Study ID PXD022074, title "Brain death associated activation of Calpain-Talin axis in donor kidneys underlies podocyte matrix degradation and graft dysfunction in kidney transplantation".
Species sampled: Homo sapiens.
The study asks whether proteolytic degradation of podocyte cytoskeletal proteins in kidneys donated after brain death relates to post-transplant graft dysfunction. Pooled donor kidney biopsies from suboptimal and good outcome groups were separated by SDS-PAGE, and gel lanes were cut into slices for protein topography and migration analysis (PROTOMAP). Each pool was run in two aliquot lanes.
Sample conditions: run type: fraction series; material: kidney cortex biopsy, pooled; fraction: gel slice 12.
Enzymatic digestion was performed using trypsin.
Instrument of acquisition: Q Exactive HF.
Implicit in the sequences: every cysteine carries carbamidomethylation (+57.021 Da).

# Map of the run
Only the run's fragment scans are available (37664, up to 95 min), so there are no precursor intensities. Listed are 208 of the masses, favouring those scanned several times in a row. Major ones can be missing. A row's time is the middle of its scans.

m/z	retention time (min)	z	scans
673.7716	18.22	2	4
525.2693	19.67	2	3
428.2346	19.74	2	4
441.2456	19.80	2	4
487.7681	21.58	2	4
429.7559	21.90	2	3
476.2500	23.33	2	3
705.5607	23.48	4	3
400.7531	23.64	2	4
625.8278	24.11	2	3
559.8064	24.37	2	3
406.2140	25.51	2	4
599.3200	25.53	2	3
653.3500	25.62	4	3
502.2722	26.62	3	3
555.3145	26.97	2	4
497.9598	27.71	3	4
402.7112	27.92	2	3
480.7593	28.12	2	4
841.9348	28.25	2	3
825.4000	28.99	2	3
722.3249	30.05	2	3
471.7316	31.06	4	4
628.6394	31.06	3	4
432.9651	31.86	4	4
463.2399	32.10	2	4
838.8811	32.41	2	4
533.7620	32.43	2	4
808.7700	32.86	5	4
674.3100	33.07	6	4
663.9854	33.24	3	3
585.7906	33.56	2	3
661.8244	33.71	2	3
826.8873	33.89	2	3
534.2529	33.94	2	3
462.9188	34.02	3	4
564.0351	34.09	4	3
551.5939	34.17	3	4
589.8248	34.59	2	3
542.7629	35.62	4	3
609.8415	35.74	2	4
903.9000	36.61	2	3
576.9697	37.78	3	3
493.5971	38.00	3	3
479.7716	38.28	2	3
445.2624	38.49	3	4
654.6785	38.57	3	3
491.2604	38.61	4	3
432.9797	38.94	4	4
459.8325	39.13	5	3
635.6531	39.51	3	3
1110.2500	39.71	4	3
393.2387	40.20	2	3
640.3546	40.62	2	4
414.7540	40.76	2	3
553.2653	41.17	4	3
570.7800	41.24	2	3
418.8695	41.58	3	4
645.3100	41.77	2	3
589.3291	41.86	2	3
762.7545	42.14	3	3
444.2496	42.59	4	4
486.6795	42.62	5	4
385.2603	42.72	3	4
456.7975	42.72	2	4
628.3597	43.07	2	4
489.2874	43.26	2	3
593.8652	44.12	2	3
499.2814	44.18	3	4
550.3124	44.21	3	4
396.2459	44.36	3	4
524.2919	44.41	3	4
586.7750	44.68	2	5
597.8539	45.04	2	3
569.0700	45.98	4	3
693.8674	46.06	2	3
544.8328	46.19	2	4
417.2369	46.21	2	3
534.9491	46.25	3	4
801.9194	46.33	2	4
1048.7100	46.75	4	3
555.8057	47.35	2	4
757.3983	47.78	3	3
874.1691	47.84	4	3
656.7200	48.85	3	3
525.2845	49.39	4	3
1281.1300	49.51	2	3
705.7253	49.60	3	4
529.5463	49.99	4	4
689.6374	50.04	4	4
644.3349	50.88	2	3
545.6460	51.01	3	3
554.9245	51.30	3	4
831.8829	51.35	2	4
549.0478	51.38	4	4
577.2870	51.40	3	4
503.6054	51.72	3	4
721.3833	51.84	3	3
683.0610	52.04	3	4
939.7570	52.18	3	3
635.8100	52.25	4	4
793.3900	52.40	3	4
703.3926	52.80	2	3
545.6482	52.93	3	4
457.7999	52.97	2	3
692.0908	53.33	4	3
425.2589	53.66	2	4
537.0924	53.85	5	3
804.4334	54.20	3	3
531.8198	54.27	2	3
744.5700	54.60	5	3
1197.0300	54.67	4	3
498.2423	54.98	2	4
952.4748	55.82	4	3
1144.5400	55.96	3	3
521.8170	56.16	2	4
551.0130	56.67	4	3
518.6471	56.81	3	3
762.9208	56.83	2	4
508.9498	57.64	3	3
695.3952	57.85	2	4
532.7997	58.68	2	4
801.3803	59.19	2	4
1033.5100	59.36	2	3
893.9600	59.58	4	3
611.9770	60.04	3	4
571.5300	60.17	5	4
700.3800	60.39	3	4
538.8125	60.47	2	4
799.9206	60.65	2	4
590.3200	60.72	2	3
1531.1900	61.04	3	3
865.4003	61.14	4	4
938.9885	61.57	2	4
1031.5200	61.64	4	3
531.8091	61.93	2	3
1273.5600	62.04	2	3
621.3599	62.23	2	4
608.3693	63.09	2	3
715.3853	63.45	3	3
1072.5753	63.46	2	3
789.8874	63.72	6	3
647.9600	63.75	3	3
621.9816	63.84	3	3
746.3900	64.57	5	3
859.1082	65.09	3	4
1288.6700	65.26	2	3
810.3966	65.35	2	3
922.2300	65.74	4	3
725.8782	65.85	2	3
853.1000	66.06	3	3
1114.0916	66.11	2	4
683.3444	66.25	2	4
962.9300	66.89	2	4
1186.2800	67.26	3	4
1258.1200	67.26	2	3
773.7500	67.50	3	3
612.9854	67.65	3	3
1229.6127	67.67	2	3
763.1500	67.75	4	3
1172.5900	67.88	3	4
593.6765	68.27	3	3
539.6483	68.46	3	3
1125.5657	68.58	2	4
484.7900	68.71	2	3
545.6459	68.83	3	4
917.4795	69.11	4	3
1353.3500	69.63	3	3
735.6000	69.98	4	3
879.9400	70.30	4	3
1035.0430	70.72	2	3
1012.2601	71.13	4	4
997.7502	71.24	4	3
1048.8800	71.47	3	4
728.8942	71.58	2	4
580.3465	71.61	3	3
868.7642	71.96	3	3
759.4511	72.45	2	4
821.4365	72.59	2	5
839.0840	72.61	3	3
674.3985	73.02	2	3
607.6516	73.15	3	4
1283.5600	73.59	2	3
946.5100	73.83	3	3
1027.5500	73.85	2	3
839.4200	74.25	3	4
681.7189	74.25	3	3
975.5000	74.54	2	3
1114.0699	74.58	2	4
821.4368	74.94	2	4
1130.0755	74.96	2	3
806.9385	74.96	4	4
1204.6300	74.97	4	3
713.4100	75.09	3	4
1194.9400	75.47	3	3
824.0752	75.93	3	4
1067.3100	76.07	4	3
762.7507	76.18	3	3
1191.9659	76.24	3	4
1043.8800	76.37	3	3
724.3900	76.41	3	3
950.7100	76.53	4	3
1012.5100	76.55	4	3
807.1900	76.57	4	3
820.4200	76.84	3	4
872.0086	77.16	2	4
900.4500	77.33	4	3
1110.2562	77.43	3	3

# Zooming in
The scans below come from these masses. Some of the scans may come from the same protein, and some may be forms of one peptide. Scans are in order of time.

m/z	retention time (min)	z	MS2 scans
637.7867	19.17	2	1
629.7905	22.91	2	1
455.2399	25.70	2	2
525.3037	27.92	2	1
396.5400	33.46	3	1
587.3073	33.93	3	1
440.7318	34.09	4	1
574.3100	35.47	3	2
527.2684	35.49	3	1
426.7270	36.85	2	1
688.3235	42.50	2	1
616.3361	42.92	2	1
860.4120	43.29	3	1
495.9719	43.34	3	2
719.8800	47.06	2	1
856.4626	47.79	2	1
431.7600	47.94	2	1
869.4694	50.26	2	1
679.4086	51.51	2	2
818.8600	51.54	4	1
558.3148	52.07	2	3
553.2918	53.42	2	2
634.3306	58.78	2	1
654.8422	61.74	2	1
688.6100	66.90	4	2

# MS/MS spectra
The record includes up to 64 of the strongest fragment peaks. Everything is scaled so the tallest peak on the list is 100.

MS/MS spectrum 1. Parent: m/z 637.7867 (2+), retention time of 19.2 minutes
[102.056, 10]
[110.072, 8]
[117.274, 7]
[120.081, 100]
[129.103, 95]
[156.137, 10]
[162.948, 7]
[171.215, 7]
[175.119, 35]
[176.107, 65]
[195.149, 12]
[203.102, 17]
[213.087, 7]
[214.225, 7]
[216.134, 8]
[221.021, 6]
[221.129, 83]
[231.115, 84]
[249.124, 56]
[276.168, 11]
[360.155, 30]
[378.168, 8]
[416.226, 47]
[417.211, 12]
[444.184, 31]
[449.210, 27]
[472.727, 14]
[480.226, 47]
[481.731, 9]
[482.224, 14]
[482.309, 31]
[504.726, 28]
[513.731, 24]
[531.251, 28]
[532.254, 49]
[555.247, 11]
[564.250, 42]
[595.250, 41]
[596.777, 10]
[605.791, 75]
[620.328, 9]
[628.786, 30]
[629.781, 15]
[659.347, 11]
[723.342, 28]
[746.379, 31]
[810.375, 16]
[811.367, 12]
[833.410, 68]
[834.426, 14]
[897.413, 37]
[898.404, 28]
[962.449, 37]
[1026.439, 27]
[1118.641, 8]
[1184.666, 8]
Labelled peaks:
m/z 175.119: y1 +R
m/z 276.168: y2 +T
m/z 480.226: y4 +GM[Oxidation]
m/z 595.250: y5 +D
m/z 723.342: y6 +K
m/z 810.375: y7 +S
m/z 897.413: y8 +S
m/z 449.210: y8²⁺
m/z 513.731: y9²⁺ +E
m/z 564.250: y10²⁺ +T
m/z 249.124: b2 +FT
m/z 378.168: b3 +E
m/z 416.226: y4-CH4SO
m/z 531.251: y5-CH4SO
m/z 659.347: y6-CH4SO
m/z 746.379: y7-CH4SO
m/z 833.410: y8-CH4SO
m/z 417.211: y8-CH4SO²⁺
m/z 481.731: y9-CH4SO²⁺
m/z 504.726: y9-H2O²⁺
m/z 532.254: y10-CH4SO²⁺
m/z 555.247: y10-H2O²⁺
m/z 231.115: b2-H2O
m/z 360.155: b3-H2O
m/z 221.129: a2
m/z 605.791: precursor-CH4SO²⁺
m/z 628.786: precursor-H2O²⁺
m/z 216.134: int(SK)
m/z 102.056: imm. E
m/z 120.081: imm. F
Likeliest peptide: FTESSKDGM[Oxidation]TR
Est. probability: 0.99

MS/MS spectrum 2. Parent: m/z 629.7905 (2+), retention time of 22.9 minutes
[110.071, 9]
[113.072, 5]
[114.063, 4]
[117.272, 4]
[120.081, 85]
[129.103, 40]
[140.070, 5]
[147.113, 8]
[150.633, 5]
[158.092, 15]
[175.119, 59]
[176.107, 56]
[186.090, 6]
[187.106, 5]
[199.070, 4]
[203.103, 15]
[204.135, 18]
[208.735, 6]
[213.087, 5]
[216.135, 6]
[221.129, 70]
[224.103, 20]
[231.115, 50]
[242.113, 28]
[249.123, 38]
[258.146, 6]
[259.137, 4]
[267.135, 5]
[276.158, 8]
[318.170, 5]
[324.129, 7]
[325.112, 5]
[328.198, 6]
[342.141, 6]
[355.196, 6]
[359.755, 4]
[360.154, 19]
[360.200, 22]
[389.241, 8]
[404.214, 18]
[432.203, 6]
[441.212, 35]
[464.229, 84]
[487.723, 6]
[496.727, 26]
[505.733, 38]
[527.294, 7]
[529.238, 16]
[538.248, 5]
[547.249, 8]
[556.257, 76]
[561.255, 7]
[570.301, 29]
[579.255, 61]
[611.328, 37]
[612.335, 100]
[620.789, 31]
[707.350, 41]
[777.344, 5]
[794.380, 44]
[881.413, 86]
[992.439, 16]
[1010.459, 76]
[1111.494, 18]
Relative to scan 1, the neutral mass is about 15.99 Da lighter. Shared peaks include that scan's b2 and y1. Moved by the same mass: that scan's y4 to 464.229, y5 to 579.255, y6 to 707.350, y7 to 794.380, y8 to 881.413.
Labelled peaks:
m/z 175.119: y1 +R
m/z 464.229: y4 +GMT
m/z 579.255: y5 +D
m/z 707.350: y6 +K
m/z 794.380: y7 +S
m/z 881.413: y8 +S
m/z 441.212: y8²⁺
m/z 1010.459: y9 +E
m/z 505.733: y9²⁺
m/z 1111.494: y10 +T
m/z 556.257: y10²⁺
m/z 249.123: b2 +FT
m/z 158.092: y1-NH3
m/z 259.137: y2-NH3
m/z 432.203: y8-H2O²⁺
m/z 992.439: y9-H2O
m/z 496.727: y9-H2O²⁺
m/z 547.249: y10-H2O²⁺
m/z 231.115: b2-H2O
m/z 360.154: b3-H2O
m/z 777.344: b7-H2O
m/z 221.129: a2
m/z 620.789: precursor-H2O²⁺
m/z 216.135: int(SK)
m/z 120.081: imm. F
Likeliest peptide: FTESSKDGMTR
Est. probability: 0.99

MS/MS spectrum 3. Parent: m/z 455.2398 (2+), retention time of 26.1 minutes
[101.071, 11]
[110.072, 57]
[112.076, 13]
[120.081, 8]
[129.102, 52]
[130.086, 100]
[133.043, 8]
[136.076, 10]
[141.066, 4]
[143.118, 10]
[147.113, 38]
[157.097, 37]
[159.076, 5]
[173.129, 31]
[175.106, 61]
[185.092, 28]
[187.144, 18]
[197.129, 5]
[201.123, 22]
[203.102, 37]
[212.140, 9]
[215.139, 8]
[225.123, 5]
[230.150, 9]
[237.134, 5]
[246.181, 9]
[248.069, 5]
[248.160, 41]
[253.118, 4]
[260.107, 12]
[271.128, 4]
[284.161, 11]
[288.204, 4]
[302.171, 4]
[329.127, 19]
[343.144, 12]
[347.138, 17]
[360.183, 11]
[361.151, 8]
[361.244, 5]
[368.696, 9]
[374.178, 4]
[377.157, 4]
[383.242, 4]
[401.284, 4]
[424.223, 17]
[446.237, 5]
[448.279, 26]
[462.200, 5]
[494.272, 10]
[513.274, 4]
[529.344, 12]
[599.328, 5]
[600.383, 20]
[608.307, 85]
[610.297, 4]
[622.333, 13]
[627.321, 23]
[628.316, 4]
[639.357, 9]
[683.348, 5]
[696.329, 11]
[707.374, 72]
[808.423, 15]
Labelled peaks:
m/z 147.113: y1 +K
m/z 248.160: y2 +T
m/z 361.244: y3 +I
m/z 448.279: y4 +S
m/z 608.307: y5 +C
m/z 707.374: y6 +V
m/z 808.423: y7 +T
m/z 203.102: b2 +TT
m/z 302.171: b3 +V
m/z 462.200: b4 +C
m/z 129.102: y1-H2O
m/z 130.086: y1-NH3
m/z 230.150: y2-H2O
m/z 185.092: b2-H2O
m/z 284.161: b3-H2O
m/z 175.106: a2
m/z 446.237: precursor-H2O²⁺
m/z 173.129: int(TV-CO)
m/z 187.144: int(IT-CO)
m/z 197.129: int(IT-H2O)
m/z 201.123: int(TV)
m/z 215.139: int(IT)
m/z 248.069: int(CS)
m/z 260.107: int(VC)
m/z 329.127: int(VCS-H2O)
m/z 343.144: int(TVC-H2O)
m/z 347.138: int(VCS)
m/z 361.151: int(TVC)
m/z 133.043: imm. C(cam)
Likeliest peptide: TTVCSITK
Est. probability: 0.99
Apparently also in the isolation window: RLENNHAQLLR, charge 3, m/z 455.26; its peaks: y2 288.204, y3 401.284, b4 513.274, y4 529.344, y5 600.383, b5 627.321

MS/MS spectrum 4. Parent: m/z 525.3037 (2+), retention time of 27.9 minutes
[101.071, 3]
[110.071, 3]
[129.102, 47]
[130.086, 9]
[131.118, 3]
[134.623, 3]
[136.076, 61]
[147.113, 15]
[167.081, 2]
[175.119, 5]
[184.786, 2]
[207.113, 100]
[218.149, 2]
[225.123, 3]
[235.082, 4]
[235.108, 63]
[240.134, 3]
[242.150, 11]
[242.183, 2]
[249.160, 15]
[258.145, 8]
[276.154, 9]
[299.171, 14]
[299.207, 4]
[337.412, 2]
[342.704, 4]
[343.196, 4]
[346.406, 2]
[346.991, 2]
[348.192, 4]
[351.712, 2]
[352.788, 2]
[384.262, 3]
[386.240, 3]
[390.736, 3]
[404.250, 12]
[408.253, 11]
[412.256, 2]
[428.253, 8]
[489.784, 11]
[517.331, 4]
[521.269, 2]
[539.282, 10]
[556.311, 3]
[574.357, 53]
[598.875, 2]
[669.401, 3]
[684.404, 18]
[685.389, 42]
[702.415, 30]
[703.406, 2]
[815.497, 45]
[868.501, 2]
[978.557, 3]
Labelled peaks:
m/z 147.113: y1 +K
m/z 276.154: y2 +E
m/z 404.250: y3 +K
m/z 517.331: y4 +L
m/z 574.357: y5 +G
m/z 702.415: y6 +Q
m/z 351.712: y6²⁺
m/z 815.497: y7 +I
m/z 408.253: y7²⁺
m/z 978.557: y8 +Y
m/z 489.784: y8²⁺
m/z 235.108: b2 +AY
m/z 348.192: b3 +I
m/z 129.102: y1-H2O
m/z 130.086: y1-NH3
m/z 258.145: y2-H2O
m/z 386.240: y3-H2O
m/z 684.404: y6-H2O
m/z 685.389: y6-NH3
m/z 342.704: y6-H2O²⁺
m/z 343.196: y6-NH3²⁺
m/z 207.113: a2
m/z 242.150: int(IQ)
m/z 299.171: int(IQG)
m/z 299.207: int(GLK)
m/z 412.256: int(IQGL)
m/z 428.253: int(GLKE)
m/z 101.071: imm. Q
m/z 136.076: imm. Y
Likeliest peptide: AYIQGLKEK
Est. probability: 0.99

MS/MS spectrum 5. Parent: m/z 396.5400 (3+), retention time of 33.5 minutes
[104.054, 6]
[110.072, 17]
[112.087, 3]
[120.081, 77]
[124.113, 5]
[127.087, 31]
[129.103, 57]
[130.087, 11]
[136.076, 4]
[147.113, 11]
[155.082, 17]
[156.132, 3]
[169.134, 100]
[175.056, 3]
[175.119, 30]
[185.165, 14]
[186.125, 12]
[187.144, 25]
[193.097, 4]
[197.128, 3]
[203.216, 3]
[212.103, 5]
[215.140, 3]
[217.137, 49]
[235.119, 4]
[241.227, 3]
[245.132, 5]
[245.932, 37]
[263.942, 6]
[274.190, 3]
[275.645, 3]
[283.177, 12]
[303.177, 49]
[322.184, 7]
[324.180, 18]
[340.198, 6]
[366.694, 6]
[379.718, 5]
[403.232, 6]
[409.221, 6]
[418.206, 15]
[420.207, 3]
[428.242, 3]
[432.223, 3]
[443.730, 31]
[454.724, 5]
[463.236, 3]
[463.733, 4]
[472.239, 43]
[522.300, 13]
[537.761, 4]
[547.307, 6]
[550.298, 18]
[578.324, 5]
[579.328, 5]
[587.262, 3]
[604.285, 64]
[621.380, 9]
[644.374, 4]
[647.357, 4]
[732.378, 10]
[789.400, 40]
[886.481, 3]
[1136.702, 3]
Labelled peaks:
m/z 175.119: y1 +R
m/z 303.177: y3 +GA
m/z 418.206: y4 +D
m/z 604.285: y5 +W
m/z 732.378: y6 +K
m/z 366.694: y6²⁺
m/z 789.400: y7 +G
m/z 443.730: y8²⁺ +P
m/z 472.239: y9²⁺ +G
m/z 537.761: y10²⁺ +M
m/z 245.132: b2 +LM
m/z 587.262: y5-NH3
m/z 463.236: y9-H2O²⁺
m/z 217.137: a2
m/z 212.103: int(GPG)
m/z 283.177: int(PGK)
m/z 340.198: int(GPGK)
m/z 104.054: imm. M
m/z 112.087: imm. R-NH3
m/z 463.733: y9-H2O²⁺+i
Likeliest peptide: LMGPGKWDGAR
Est. probability: 0.99

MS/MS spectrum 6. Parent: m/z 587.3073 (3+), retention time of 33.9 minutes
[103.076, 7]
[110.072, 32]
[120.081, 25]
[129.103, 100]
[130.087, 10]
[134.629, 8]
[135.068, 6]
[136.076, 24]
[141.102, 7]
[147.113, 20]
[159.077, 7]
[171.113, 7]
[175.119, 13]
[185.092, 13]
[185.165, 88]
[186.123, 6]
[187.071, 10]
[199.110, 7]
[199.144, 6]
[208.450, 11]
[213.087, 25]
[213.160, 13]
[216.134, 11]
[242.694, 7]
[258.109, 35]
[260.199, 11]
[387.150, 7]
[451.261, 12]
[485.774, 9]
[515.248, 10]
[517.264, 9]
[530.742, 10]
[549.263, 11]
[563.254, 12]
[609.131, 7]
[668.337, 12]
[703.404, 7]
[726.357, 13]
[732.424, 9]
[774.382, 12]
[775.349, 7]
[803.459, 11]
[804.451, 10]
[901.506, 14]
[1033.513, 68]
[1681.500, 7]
Labelled peaks:
m/z 147.113: y1 +K
m/z 260.199: y2 +L
m/z 1033.513: y9
m/z 517.264: y9²⁺
m/z 668.337: y12²⁺ +SSK
m/z 774.382: y14²⁺ +PD
m/z 213.160: b2 +IV
m/z 129.103: y1-H2O
m/z 130.087: y1-NH3
m/z 185.165: a2
m/z 387.150: int(PDSS)
m/z 515.248: int(PDSSK)
m/z 110.072: imm. H
m/z 136.076: imm. Y
Likeliest peptide: IVPDSSKPASMSHYLK
Est. probability: 0.90

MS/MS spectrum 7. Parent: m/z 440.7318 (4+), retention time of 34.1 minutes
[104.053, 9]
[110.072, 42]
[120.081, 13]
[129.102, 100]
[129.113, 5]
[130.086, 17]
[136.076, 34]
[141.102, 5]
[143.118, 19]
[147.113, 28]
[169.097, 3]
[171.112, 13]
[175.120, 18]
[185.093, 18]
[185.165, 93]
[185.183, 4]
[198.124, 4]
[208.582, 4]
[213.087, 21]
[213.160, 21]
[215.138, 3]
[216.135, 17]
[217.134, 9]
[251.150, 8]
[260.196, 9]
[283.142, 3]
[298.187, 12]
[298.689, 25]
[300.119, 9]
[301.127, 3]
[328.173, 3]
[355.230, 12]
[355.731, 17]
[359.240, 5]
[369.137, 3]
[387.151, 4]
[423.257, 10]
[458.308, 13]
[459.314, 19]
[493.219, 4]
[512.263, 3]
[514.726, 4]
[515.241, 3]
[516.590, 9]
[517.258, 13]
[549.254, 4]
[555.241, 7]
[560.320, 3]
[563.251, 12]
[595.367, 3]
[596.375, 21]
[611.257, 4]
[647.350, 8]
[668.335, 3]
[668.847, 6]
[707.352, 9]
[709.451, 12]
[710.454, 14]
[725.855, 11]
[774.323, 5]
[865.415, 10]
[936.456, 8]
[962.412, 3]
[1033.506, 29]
The same neutral mass as scan 6, at another charge and at about the same time. Shared peaks include that scan's b2, y1, y2, y9, y9²⁺ and y12²⁺.
Labelled peaks:
m/z 147.113: y1 +K
m/z 260.196: y2 +L
m/z 423.257: y3 +Y
m/z 560.320: y4 +H
m/z 647.350: y5 +S
m/z 865.415: y7 +SM
m/z 936.456: y8 +A
m/z 1033.506: y9 +P
m/z 517.258: y9²⁺
m/z 668.335: y12²⁺ +SSK
m/z 725.855: y13²⁺ +D
m/z 516.590: y14³⁺ +P
m/z 213.160: b2 +IV
m/z 512.263: b5 +PDS
m/z 129.102: y1-H2O
m/z 130.086: y1-NH3
m/z 185.165: a2
m/z 141.102: int(PA-CO)
m/z 169.097: int(PA)
m/z 185.093: int(PD-CO)
m/z 198.124: int(SK-H2O)
m/z 213.087: int(PD)
m/z 216.135: int(SK)
m/z 300.119: int(PDS)
m/z 301.127: int(HY)
m/z 387.151: int(PDSS)
m/z 515.241: int(PDSSK)
m/z 611.257: int(PASMSH)
m/z 104.053: imm. M
m/z 110.072: imm. H
m/z 136.076: imm. Y
Likeliest peptide: IVPDSSKPASMSHYLK
Est. probability: 0.99

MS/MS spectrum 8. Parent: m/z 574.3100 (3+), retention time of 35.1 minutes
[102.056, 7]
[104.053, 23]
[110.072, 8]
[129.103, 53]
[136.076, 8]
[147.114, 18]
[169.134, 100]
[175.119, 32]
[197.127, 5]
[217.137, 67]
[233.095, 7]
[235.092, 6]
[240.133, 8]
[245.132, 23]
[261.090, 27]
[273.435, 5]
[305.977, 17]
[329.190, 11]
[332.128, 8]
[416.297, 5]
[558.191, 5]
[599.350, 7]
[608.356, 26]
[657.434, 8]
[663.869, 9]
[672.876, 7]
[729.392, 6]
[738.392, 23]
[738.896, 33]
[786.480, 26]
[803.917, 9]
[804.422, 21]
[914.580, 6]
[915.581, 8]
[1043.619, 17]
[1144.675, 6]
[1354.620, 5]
Labelled peaks:
m/z 175.119: y1 +R
m/z 416.297: y3 +IK
m/z 657.434: y5 +QL
m/z 786.480: y6 +E
m/z 914.580: y7 +K
m/z 1043.619: y8 +E
m/z 1144.675: y9 +T
m/z 608.356: y10²⁺ +A
m/z 672.876: y11²⁺ +E
m/z 738.392: y12²⁺ +M
m/z 803.917: y13²⁺ +M
m/z 245.132: b2 +LM
m/z 599.350: y10-H2O²⁺
m/z 663.869: y11-H2O²⁺
m/z 729.392: y12-H2O²⁺
m/z 217.137: a2
m/z 233.095: int(ME-CO)
m/z 261.090: int(ME)
m/z 332.128: int(MEA)
m/z 102.056: imm. E
m/z 104.053: imm. M
m/z 738.896: y12²⁺+i
m/z 804.422: y13²⁺+i
m/z 915.581: y7+i
Likeliest peptide: LMMEATEKEQLIKR picked at isotope +1
Est. probability: 0.99

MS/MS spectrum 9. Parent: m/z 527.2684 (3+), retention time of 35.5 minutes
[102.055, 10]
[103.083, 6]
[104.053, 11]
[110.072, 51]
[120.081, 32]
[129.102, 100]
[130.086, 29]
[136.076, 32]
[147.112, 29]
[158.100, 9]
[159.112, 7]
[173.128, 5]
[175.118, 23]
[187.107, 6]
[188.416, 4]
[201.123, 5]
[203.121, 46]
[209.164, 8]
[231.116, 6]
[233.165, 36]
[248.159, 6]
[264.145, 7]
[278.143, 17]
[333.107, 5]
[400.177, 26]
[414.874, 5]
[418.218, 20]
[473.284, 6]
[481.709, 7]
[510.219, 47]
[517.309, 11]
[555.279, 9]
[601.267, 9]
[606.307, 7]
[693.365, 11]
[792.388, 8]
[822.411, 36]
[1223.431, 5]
Labelled peaks:
m/z 147.112: y1 +K
m/z 248.159: y2 +T
m/z 418.218: b3 +RFN
m/z 555.279: b4 +H
m/z 278.143: b4²⁺
m/z 400.177: b6²⁺ +ED
m/z 481.709: b7²⁺ +Y
m/z 510.219: b8²⁺ +G
m/z 129.102: y1-H2O
m/z 130.086: y1-NH3
m/z 601.267: b10-H2O²⁺
m/z 173.128: int(LS-CO)
m/z 201.123: int(LS)
m/z 102.055: imm. E
m/z 110.072: imm. H
m/z 120.081: imm. F
m/z 136.076: imm. Y
Likeliest peptide: RFNHEDYGLSITK
Est. probability: 0.99

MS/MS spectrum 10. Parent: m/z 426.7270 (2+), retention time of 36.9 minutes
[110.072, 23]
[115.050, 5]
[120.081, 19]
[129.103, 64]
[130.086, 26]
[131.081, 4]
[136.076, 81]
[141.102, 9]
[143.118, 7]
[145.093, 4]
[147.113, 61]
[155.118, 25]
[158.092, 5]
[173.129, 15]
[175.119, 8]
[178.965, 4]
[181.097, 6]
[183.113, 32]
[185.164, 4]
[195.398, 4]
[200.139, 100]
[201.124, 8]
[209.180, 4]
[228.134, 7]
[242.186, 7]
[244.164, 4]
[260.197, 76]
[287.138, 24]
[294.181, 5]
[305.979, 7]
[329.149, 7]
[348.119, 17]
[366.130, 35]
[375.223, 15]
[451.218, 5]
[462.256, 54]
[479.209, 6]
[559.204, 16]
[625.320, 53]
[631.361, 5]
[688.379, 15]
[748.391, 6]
Labelled peaks:
m/z 147.113: y1 +K
m/z 260.197: y2 +L
m/z 375.223: y3 +D
m/z 462.256: y4 +S
m/z 625.320: y5 +Y
m/z 228.134: b2 +NL
m/z 129.103: y1-H2O
m/z 130.086: y1-NH3
m/z 242.186: y2-H2O
m/z 200.139: a2
m/z 348.119: int(YSD-H2O)
m/z 366.130: int(YSD)
m/z 136.076: imm. Y
Likeliest peptide: NLYSDLK
Est. probability: 0.99

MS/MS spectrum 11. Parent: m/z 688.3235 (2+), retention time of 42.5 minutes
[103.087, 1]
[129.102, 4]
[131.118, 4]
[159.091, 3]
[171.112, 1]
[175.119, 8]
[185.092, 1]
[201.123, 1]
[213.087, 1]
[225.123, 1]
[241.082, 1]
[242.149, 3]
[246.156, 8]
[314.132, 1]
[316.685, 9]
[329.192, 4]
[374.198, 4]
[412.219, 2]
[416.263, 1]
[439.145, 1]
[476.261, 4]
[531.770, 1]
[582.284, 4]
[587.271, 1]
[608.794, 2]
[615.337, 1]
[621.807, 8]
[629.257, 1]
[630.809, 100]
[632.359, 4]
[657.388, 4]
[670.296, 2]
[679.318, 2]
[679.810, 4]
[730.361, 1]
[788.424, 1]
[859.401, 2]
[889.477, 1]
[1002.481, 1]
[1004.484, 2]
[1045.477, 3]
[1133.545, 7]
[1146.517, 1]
Labelled peaks:
m/z 175.119: y1 +R
m/z 329.192: y3 +PG
m/z 476.261: y4 +F
m/z 632.359: y5 +R
m/z 316.685: y5²⁺
m/z 374.198: y6²⁺ +D
m/z 582.284: y9²⁺ +TWE
m/z 630.809: y10²⁺ +P
m/z 213.087: b2 +DP
m/z 314.132: b3 +T
m/z 629.257: b5 +WE
m/z 615.337: y5-NH3
m/z 730.361: y6-NH3
m/z 859.401: y7-NH3
m/z 1045.477: y8-NH3
m/z 621.807: y10-H2O²⁺
m/z 185.092: a2
m/z 679.318: precursor-H2O²⁺
m/z 679.810: precursor-NH3²⁺
m/z 159.091: imm. W
Likeliest peptide: DPTWEDRFPGR
Est. probability: 0.99

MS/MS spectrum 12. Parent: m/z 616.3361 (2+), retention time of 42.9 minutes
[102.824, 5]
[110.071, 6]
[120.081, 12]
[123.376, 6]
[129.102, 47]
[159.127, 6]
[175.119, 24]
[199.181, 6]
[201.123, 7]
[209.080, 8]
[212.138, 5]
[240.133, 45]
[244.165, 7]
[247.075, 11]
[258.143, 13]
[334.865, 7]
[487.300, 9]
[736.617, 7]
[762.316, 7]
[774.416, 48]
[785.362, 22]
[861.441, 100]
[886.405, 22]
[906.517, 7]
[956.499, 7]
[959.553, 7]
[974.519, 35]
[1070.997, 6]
Labelled peaks:
m/z 175.119: y1 +R
m/z 487.300: y4 +LQA
m/z 774.416: y7 +GTE
m/z 861.441: y8 +S
m/z 974.519: y9 +L
m/z 258.143: b3 +GSI
m/z 956.499: y9-H2O
m/z 240.133: b3-H2O
m/z 201.123: int(SI)
Likeliest peptide: GSILSGTELQAR
Est. probability: 0.90

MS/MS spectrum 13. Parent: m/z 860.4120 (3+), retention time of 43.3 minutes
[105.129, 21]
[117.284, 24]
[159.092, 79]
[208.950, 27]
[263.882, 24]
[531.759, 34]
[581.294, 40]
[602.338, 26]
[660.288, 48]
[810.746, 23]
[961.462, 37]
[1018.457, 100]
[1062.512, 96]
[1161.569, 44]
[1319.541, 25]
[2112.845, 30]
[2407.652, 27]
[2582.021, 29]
Labelled peaks:
m/z 602.338: y5
m/z 961.462: y8 +ETE
m/z 1062.512: y9 +T
m/z 531.759: y9²⁺
m/z 1161.569: y10 +V
m/z 581.294: y10²⁺
m/z 1018.457: b9
m/z 1319.541: b11 +WD
m/z 660.288: b11²⁺
m/z 159.092: imm. W
Likeliest peptide: RPDFSETGQWDVVTETEGKQNR
Est. probability: 0.90

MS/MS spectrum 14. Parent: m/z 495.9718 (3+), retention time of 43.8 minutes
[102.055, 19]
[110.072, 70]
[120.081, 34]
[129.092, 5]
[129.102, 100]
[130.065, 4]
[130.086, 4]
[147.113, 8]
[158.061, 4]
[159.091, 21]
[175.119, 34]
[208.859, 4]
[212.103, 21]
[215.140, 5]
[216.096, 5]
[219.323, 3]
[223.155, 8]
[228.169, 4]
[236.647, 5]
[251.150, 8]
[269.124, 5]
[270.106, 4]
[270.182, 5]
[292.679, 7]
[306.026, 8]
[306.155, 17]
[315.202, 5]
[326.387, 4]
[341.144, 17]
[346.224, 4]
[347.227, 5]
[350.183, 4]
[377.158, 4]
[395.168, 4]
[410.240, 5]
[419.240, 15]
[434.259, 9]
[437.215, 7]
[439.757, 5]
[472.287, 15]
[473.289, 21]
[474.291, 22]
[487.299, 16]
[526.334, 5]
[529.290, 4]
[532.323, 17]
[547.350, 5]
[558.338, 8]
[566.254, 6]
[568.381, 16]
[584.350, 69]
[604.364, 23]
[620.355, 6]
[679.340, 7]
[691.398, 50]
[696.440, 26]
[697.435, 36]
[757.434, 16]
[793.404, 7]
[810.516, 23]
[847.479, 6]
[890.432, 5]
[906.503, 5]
Labelled peaks:
m/z 147.113: y1 +K
m/z 347.227: y3 +SI
m/z 434.259: y4 +S
m/z 547.350: y5 +L
m/z 604.364: y6 +G
m/z 691.398: y7 +S
m/z 847.479: y9 +GV
m/z 228.169: b2 +KV
m/z 568.381: b6
m/z 696.440: b8 +AG
m/z 129.102: y1-H2O
m/z 130.086: y1-NH3
Likeliest peptide: KVAVIGAGVSGLSSIK
Est. probability: 0.99

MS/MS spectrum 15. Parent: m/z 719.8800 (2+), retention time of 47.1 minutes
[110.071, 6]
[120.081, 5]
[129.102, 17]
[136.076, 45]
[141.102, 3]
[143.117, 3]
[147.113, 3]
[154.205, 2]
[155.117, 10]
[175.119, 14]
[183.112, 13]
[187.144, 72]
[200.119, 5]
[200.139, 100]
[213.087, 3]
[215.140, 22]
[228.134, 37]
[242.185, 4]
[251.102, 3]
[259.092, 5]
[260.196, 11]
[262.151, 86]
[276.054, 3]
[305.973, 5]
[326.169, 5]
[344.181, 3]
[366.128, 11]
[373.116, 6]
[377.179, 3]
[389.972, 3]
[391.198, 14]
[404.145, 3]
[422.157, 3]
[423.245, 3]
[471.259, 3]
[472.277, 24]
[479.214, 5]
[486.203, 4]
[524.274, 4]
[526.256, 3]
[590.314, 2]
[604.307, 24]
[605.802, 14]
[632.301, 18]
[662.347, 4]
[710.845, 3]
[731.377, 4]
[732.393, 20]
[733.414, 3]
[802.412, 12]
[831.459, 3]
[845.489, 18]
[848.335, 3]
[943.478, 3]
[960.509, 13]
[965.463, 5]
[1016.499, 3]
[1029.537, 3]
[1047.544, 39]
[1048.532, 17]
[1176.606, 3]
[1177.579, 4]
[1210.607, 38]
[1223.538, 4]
Labelled peaks:
m/z 175.119: y1 +R
m/z 262.151: y2 +S
m/z 377.179: y3 +D
m/z 604.307: y5 +NL
m/z 732.393: y6 +K
m/z 845.489: y7 +L
m/z 423.245: y7²⁺
m/z 960.509: y8 +D
m/z 1047.544: y9 +S
m/z 524.274: y9²⁺
m/z 1210.607: y10 +Y
m/z 605.802: y10²⁺
m/z 662.347: y11²⁺ +L
m/z 228.134: b2 +NL
m/z 391.198: b3 +Y
m/z 943.478: y8-NH3
m/z 1029.537: y9-H2O
m/z 200.139: a2
m/z 242.185: int(LK)
m/z 251.102: int(YS)
m/z 366.128: int(YSD)
m/z 471.259: int(DLKN)
m/z 479.214: int(LYSD)
m/z 136.076: imm. Y
Likeliest peptide: NLYSDLKNLDSR picked at isotope +1
Est. probability: 0.99

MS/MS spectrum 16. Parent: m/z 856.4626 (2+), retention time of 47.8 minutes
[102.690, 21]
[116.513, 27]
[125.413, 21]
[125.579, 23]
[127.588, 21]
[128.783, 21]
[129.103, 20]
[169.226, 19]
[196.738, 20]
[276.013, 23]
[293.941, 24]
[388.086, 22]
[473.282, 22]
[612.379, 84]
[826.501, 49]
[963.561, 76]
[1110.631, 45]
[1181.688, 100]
Labelled peaks:
m/z 612.379: y5
m/z 826.501: y7 +TI
m/z 963.561: y8 +H
m/z 1110.631: y9 +F
m/z 1181.688: y10 +A
m/z 473.282: y8-H2O²⁺
Likeliest peptide: GGSSEIAFHTIPVIQR
Est. probability: 0.90

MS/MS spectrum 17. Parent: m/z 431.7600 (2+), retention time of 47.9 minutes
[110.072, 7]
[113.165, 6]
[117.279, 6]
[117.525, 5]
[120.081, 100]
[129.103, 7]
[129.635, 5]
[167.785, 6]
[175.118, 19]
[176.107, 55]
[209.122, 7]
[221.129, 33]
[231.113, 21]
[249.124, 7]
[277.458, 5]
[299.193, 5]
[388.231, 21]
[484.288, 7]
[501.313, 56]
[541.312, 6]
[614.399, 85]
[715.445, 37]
Labelled peaks:
m/z 175.118: y1 +R
m/z 388.231: y3 +NV
m/z 501.313: y4 +L
m/z 614.399: y5 +I
m/z 715.445: y6 +T
m/z 249.124: b2 +FT
m/z 484.288: y4-NH3
m/z 299.193: y5-NH3²⁺
m/z 231.113: b2-H2O
m/z 221.129: a2
m/z 120.081: imm. F
Likeliest peptide: FTILNVR
Est. probability: 0.99

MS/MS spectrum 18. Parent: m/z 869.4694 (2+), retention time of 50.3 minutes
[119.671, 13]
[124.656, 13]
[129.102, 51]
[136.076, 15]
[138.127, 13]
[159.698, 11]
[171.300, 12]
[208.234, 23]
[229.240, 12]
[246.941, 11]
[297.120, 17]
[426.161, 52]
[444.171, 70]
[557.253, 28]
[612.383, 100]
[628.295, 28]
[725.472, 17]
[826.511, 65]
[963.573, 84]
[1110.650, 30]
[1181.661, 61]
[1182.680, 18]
Labelled peaks:
m/z 612.383: y5
m/z 725.472: y6 +I
m/z 826.511: y7 +T
m/z 963.573: y8 +H
m/z 1110.650: y9 +F
m/z 1181.661: y10 +A
m/z 444.171: b5
m/z 557.253: b6 +I
m/z 628.295: b7 +A
m/z 297.120: b4-H2O
m/z 426.161: b5-H2O
Likeliest peptide: [Delta:H(2)C(2)]-GGSSEIAFHTIPVIQR
Est. probability: 0.40

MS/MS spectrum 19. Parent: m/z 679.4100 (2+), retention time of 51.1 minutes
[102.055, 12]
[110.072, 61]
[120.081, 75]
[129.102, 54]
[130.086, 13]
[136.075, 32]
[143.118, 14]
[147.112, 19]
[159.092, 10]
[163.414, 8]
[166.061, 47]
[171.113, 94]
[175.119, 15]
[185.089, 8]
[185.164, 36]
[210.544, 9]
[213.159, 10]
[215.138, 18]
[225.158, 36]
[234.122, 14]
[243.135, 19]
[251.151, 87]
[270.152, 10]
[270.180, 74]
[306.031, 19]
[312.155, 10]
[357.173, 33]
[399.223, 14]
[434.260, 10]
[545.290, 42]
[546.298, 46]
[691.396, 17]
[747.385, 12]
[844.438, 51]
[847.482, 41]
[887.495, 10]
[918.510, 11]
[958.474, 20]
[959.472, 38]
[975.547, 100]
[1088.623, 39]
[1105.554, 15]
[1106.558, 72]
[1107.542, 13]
Compared with scan 14, the neutral mass is about 128.09 Da lighter. Shared peaks include that scan's y1, y4, y7 and y9.
Labelled peaks:
m/z 147.112: y1 +K
m/z 434.260: y4 +SSI
m/z 691.396: y7 +SGL
m/z 847.482: y9 +GV
m/z 918.510: y10 +A
m/z 975.547: y11 +G
m/z 1088.623: y12 +I
m/z 171.113: b2 +VA
m/z 270.180: b3 +V
m/z 129.102: y1-H2O
m/z 130.086: y1-NH3
m/z 143.118: a2
Likeliest peptide: VAVIGAGVSGLSSIK
Est. probability: 0.90

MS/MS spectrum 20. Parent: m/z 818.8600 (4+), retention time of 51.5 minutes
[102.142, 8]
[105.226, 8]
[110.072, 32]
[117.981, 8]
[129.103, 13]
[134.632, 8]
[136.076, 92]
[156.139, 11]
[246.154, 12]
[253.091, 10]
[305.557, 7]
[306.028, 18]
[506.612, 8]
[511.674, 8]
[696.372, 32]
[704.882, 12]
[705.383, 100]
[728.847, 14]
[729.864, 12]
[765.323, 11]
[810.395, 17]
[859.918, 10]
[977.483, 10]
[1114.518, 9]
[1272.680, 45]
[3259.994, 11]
Labelled peaks:
m/z 765.323: y6
m/z 728.847: b13²⁺
m/z 810.395: b14²⁺ +Y
m/z 859.918: b15²⁺ +V
m/z 110.072: imm. H
m/z 136.076: imm. Y
Likeliest peptide: GTKEDLHLPSTNYYVYYDTDMDQAM[Oxidation]ER picked at isotope +1
Est. probability: 0.50
Other contenders: GTKEDLHLPSTNYYVYYDTDM[Oxidation]DQAMER picked at isotope +1 (0.05)
Too few site-determining ions to place the modification firmly.

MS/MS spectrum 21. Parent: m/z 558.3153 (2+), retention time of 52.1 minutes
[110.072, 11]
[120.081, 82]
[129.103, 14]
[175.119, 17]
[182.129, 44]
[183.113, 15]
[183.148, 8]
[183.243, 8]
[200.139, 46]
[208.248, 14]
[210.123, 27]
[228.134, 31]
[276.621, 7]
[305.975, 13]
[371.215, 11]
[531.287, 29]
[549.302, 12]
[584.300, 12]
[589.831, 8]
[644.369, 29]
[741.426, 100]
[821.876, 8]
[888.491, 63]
Labelled peaks:
m/z 175.119: y1 +R
m/z 531.287: y4 +NLE
m/z 644.369: y5 +L
m/z 741.426: y6 +P
m/z 371.215: y6²⁺
m/z 888.491: y7 +F
m/z 228.134: b2 +QV
m/z 210.123: b2-H2O
m/z 200.139: a2
m/z 549.302: precursor-H2O²⁺
m/z 120.081: imm. F
Likeliest peptide: QVFPLNLER
Est. probability: 0.99

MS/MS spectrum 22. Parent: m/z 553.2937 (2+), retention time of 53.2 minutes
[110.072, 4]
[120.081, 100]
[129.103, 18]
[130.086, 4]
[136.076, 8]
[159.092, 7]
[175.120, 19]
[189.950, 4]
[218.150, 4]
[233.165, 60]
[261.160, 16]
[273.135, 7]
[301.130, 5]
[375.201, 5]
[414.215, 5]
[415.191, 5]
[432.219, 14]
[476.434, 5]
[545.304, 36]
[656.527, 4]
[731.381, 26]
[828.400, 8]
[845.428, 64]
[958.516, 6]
Labelled peaks:
m/z 175.120: y1 +R
m/z 432.219: y3 +QE
m/z 545.304: y4 +I
m/z 731.381: y5 +W
m/z 845.428: y6 +N
m/z 958.516: y7 +L
m/z 261.160: b2 +FL
m/z 375.201: b3 +N
m/z 414.215: y3-H2O
m/z 415.191: y3-NH3
m/z 828.400: y6-NH3
m/z 233.165: a2
m/z 273.135: int(NW-CO)
m/z 301.130: int(NW)
m/z 120.081: imm. F
m/z 159.092: imm. W
Likeliest peptide: FLNWIQER
Est. probability: 0.99

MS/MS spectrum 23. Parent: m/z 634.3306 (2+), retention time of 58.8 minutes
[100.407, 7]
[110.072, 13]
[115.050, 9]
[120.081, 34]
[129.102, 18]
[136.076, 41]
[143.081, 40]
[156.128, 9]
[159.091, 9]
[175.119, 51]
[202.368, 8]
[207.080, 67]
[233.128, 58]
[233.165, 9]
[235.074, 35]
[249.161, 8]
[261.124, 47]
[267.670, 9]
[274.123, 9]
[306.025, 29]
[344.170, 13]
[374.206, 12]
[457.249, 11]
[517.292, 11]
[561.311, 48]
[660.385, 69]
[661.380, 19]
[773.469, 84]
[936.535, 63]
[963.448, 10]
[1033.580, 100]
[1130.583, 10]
Labelled peaks:
m/z 175.119: y1 +R
m/z 561.311: y4 +SLW
m/z 660.385: y5 +V
m/z 773.469: y6 +L
m/z 936.535: y7 +Y
m/z 1033.580: y8 +P
m/z 517.292: y8²⁺
m/z 235.074: b2 +M[Oxidation]S
m/z 344.170: y2-NH3
m/z 457.249: y3-NH3
m/z 207.080: a2
m/z 233.128: int(PY-CO)
m/z 261.124: int(PY)
m/z 374.206: int(PYL)
m/z 136.076: imm. Y
m/z 159.091: imm. W
Likeliest peptide: M[Oxidation]SPYLVSLWR
Est. probability: 0.99

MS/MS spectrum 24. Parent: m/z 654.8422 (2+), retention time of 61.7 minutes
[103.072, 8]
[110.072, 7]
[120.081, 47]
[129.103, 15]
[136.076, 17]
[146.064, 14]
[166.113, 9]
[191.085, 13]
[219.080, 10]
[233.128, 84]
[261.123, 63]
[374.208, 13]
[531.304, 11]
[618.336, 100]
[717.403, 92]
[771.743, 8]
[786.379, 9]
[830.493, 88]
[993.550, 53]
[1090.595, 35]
Labelled peaks:
m/z 531.304: y4
m/z 618.336: y5 +S
m/z 717.403: y6 +V
m/z 830.493: y7 +L
m/z 993.550: y8 +Y
m/z 1090.595: y9 +P
m/z 219.080: b2 +MS
m/z 191.085: a2
m/z 233.128: int(PY-CO)
m/z 261.123: int(PY)
m/z 374.208: int(PYL)
m/z 136.076: imm. Y
Likeliest peptide: MSPYLVSLWRG
Est. probability: 0.99

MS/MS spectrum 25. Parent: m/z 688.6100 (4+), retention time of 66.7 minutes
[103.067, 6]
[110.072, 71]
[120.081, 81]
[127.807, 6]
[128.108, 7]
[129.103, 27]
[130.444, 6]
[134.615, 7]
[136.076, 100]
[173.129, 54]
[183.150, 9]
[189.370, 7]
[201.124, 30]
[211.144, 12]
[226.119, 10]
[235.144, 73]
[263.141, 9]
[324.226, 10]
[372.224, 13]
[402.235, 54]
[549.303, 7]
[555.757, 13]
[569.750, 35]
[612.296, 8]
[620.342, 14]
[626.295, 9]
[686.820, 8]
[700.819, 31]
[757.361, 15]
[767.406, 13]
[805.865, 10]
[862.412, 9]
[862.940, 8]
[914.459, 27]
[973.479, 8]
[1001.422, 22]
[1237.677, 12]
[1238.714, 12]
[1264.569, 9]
Labelled peaks:
m/z 402.235: y4
m/z 549.303: y5 +F
m/z 620.342: y6 +A
m/z 767.406: y7 +F
m/z 914.459: y8 +F
m/z 1237.677: y11 +PLL
m/z 263.141: b2 +YV
m/z 700.819: b12²⁺
m/z 757.361: b13²⁺ +I
m/z 862.412: b15²⁺ +PL
m/z 129.103: y1-H2O
m/z 201.124: y2-NH3
m/z 235.144: a2
m/z 183.150: int(IP-CO)
m/z 211.144: int(IP)
m/z 324.226: int(IPL)
m/z 110.072: imm. H
m/z 120.081: imm. F
m/z 136.076: imm. Y
Likeliest peptide: YVSMPREEAAEHIPLLFFAFPSAK picked at isotope +1
Est. probability: 0.90

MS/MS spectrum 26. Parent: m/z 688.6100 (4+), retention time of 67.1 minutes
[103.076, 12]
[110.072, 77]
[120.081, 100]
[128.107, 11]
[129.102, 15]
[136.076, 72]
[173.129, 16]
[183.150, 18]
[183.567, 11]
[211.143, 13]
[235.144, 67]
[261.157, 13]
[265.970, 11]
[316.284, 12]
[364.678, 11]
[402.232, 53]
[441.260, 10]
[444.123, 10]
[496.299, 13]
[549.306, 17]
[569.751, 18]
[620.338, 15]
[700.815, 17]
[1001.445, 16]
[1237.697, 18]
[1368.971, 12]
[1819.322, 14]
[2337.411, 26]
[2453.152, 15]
Labelled peaks:
m/z 402.232: y4
m/z 549.306: y5 +F
m/z 620.338: y6 +A
m/z 1237.697: y11
m/z 700.815: b12²⁺
m/z 129.102: y1-H2O
m/z 235.144: a2
m/z 183.150: int(IP-CO)
m/z 211.143: int(IP)
m/z 261.157: int(LF)
m/z 110.072: imm. H
m/z 120.081: imm. F
m/z 136.076: imm. Y
Likeliest peptide: YVSMPREEAAEHIPLLFFAFPSAK picked at isotope +1
Est. probability: 0.60

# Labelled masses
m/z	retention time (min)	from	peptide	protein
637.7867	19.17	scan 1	FTESSKDGM[Oxidation]TR	FMO4
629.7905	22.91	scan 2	FTESSKDGMTR	FMO4
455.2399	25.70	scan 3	TTVCSITK	FMO4
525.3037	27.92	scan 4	AYIQGLKEK	RETSAT
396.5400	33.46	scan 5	LMGPGKWDGAR	FMO4 (or a close relative)
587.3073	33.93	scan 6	IVPDSSKPASMSHYLK	FMO4
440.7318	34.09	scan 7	IVPDSSKPASMSHYLK	FMO4
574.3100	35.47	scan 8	LMMEATEKEQLIKR picked at isotope +1	FMO4
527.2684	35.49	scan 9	RFNHEDYGLSITK	FMO4
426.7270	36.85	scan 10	NLYSDLK	RETSAT
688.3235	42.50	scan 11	DPTWEDRFPGR	RETSAT
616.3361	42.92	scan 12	GSILSGTELQAR	FMO4
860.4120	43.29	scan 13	RPDFSETGQWDVVTETEGKQNR	FMO4
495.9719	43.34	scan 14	KVAVIGAGVSGLSSIK	FMO4
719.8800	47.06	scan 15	NLYSDLKNLDSR picked at isotope +1	RETSAT
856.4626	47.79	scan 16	GGSSEIAFHTIPVIQR	RETSAT
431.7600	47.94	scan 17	FTILNVR	PTPN9
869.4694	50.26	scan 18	[Delta:H(2)C(2)]-GGSSEIAFHTIPVIQR (only a guess)	RETSAT, if the peptide is right
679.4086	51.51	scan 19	VAVIGAGVSGLSSIK	FMO4
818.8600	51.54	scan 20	GTKEDLHLPSTNYYVYYDTDMDQAM[Oxidation]ER picked at isotope +1 (uncertain)	RETSAT, if the peptide is right
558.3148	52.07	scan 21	QVFPLNLER	FMO4
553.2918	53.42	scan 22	FLNWIQER	FMO4
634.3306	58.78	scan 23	M[Oxidation]SPYLVSLWR	FMO4
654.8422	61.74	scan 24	MSPYLVSLWRG	FMO4
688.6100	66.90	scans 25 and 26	YVSMPREEAAEHIPLLFFAFPSAK picked at isotope +1	RETSAT

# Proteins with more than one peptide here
- Scans 1, 2, 3, 5, 6, 7, 8, 9, 12, 13, 14, 19, 21, 22, 23 and 24: 14 peptides of Dimethylaniline monooxygenase [N-oxide-forming] 4 (FMO4, P31512). These scans cover residues 4-19, 43-53, 108-137, 251-258, 263-275, 354-362, 375-386, 404-417, 473-483, 501-516 and 548-558 of its 558 residues. 1 of the peptides could also come from a close relative.
- Scans 4, 10, 11, 15, 16 and 25: 6 peptides of All-trans-retinol 13,14-reductase (RETSAT, Q6NUM9). These scans cover residues 175-183, 294-309, 423-457 and 591-602 of its 610 residues. Scans 18, 20 and 26 may belong here too.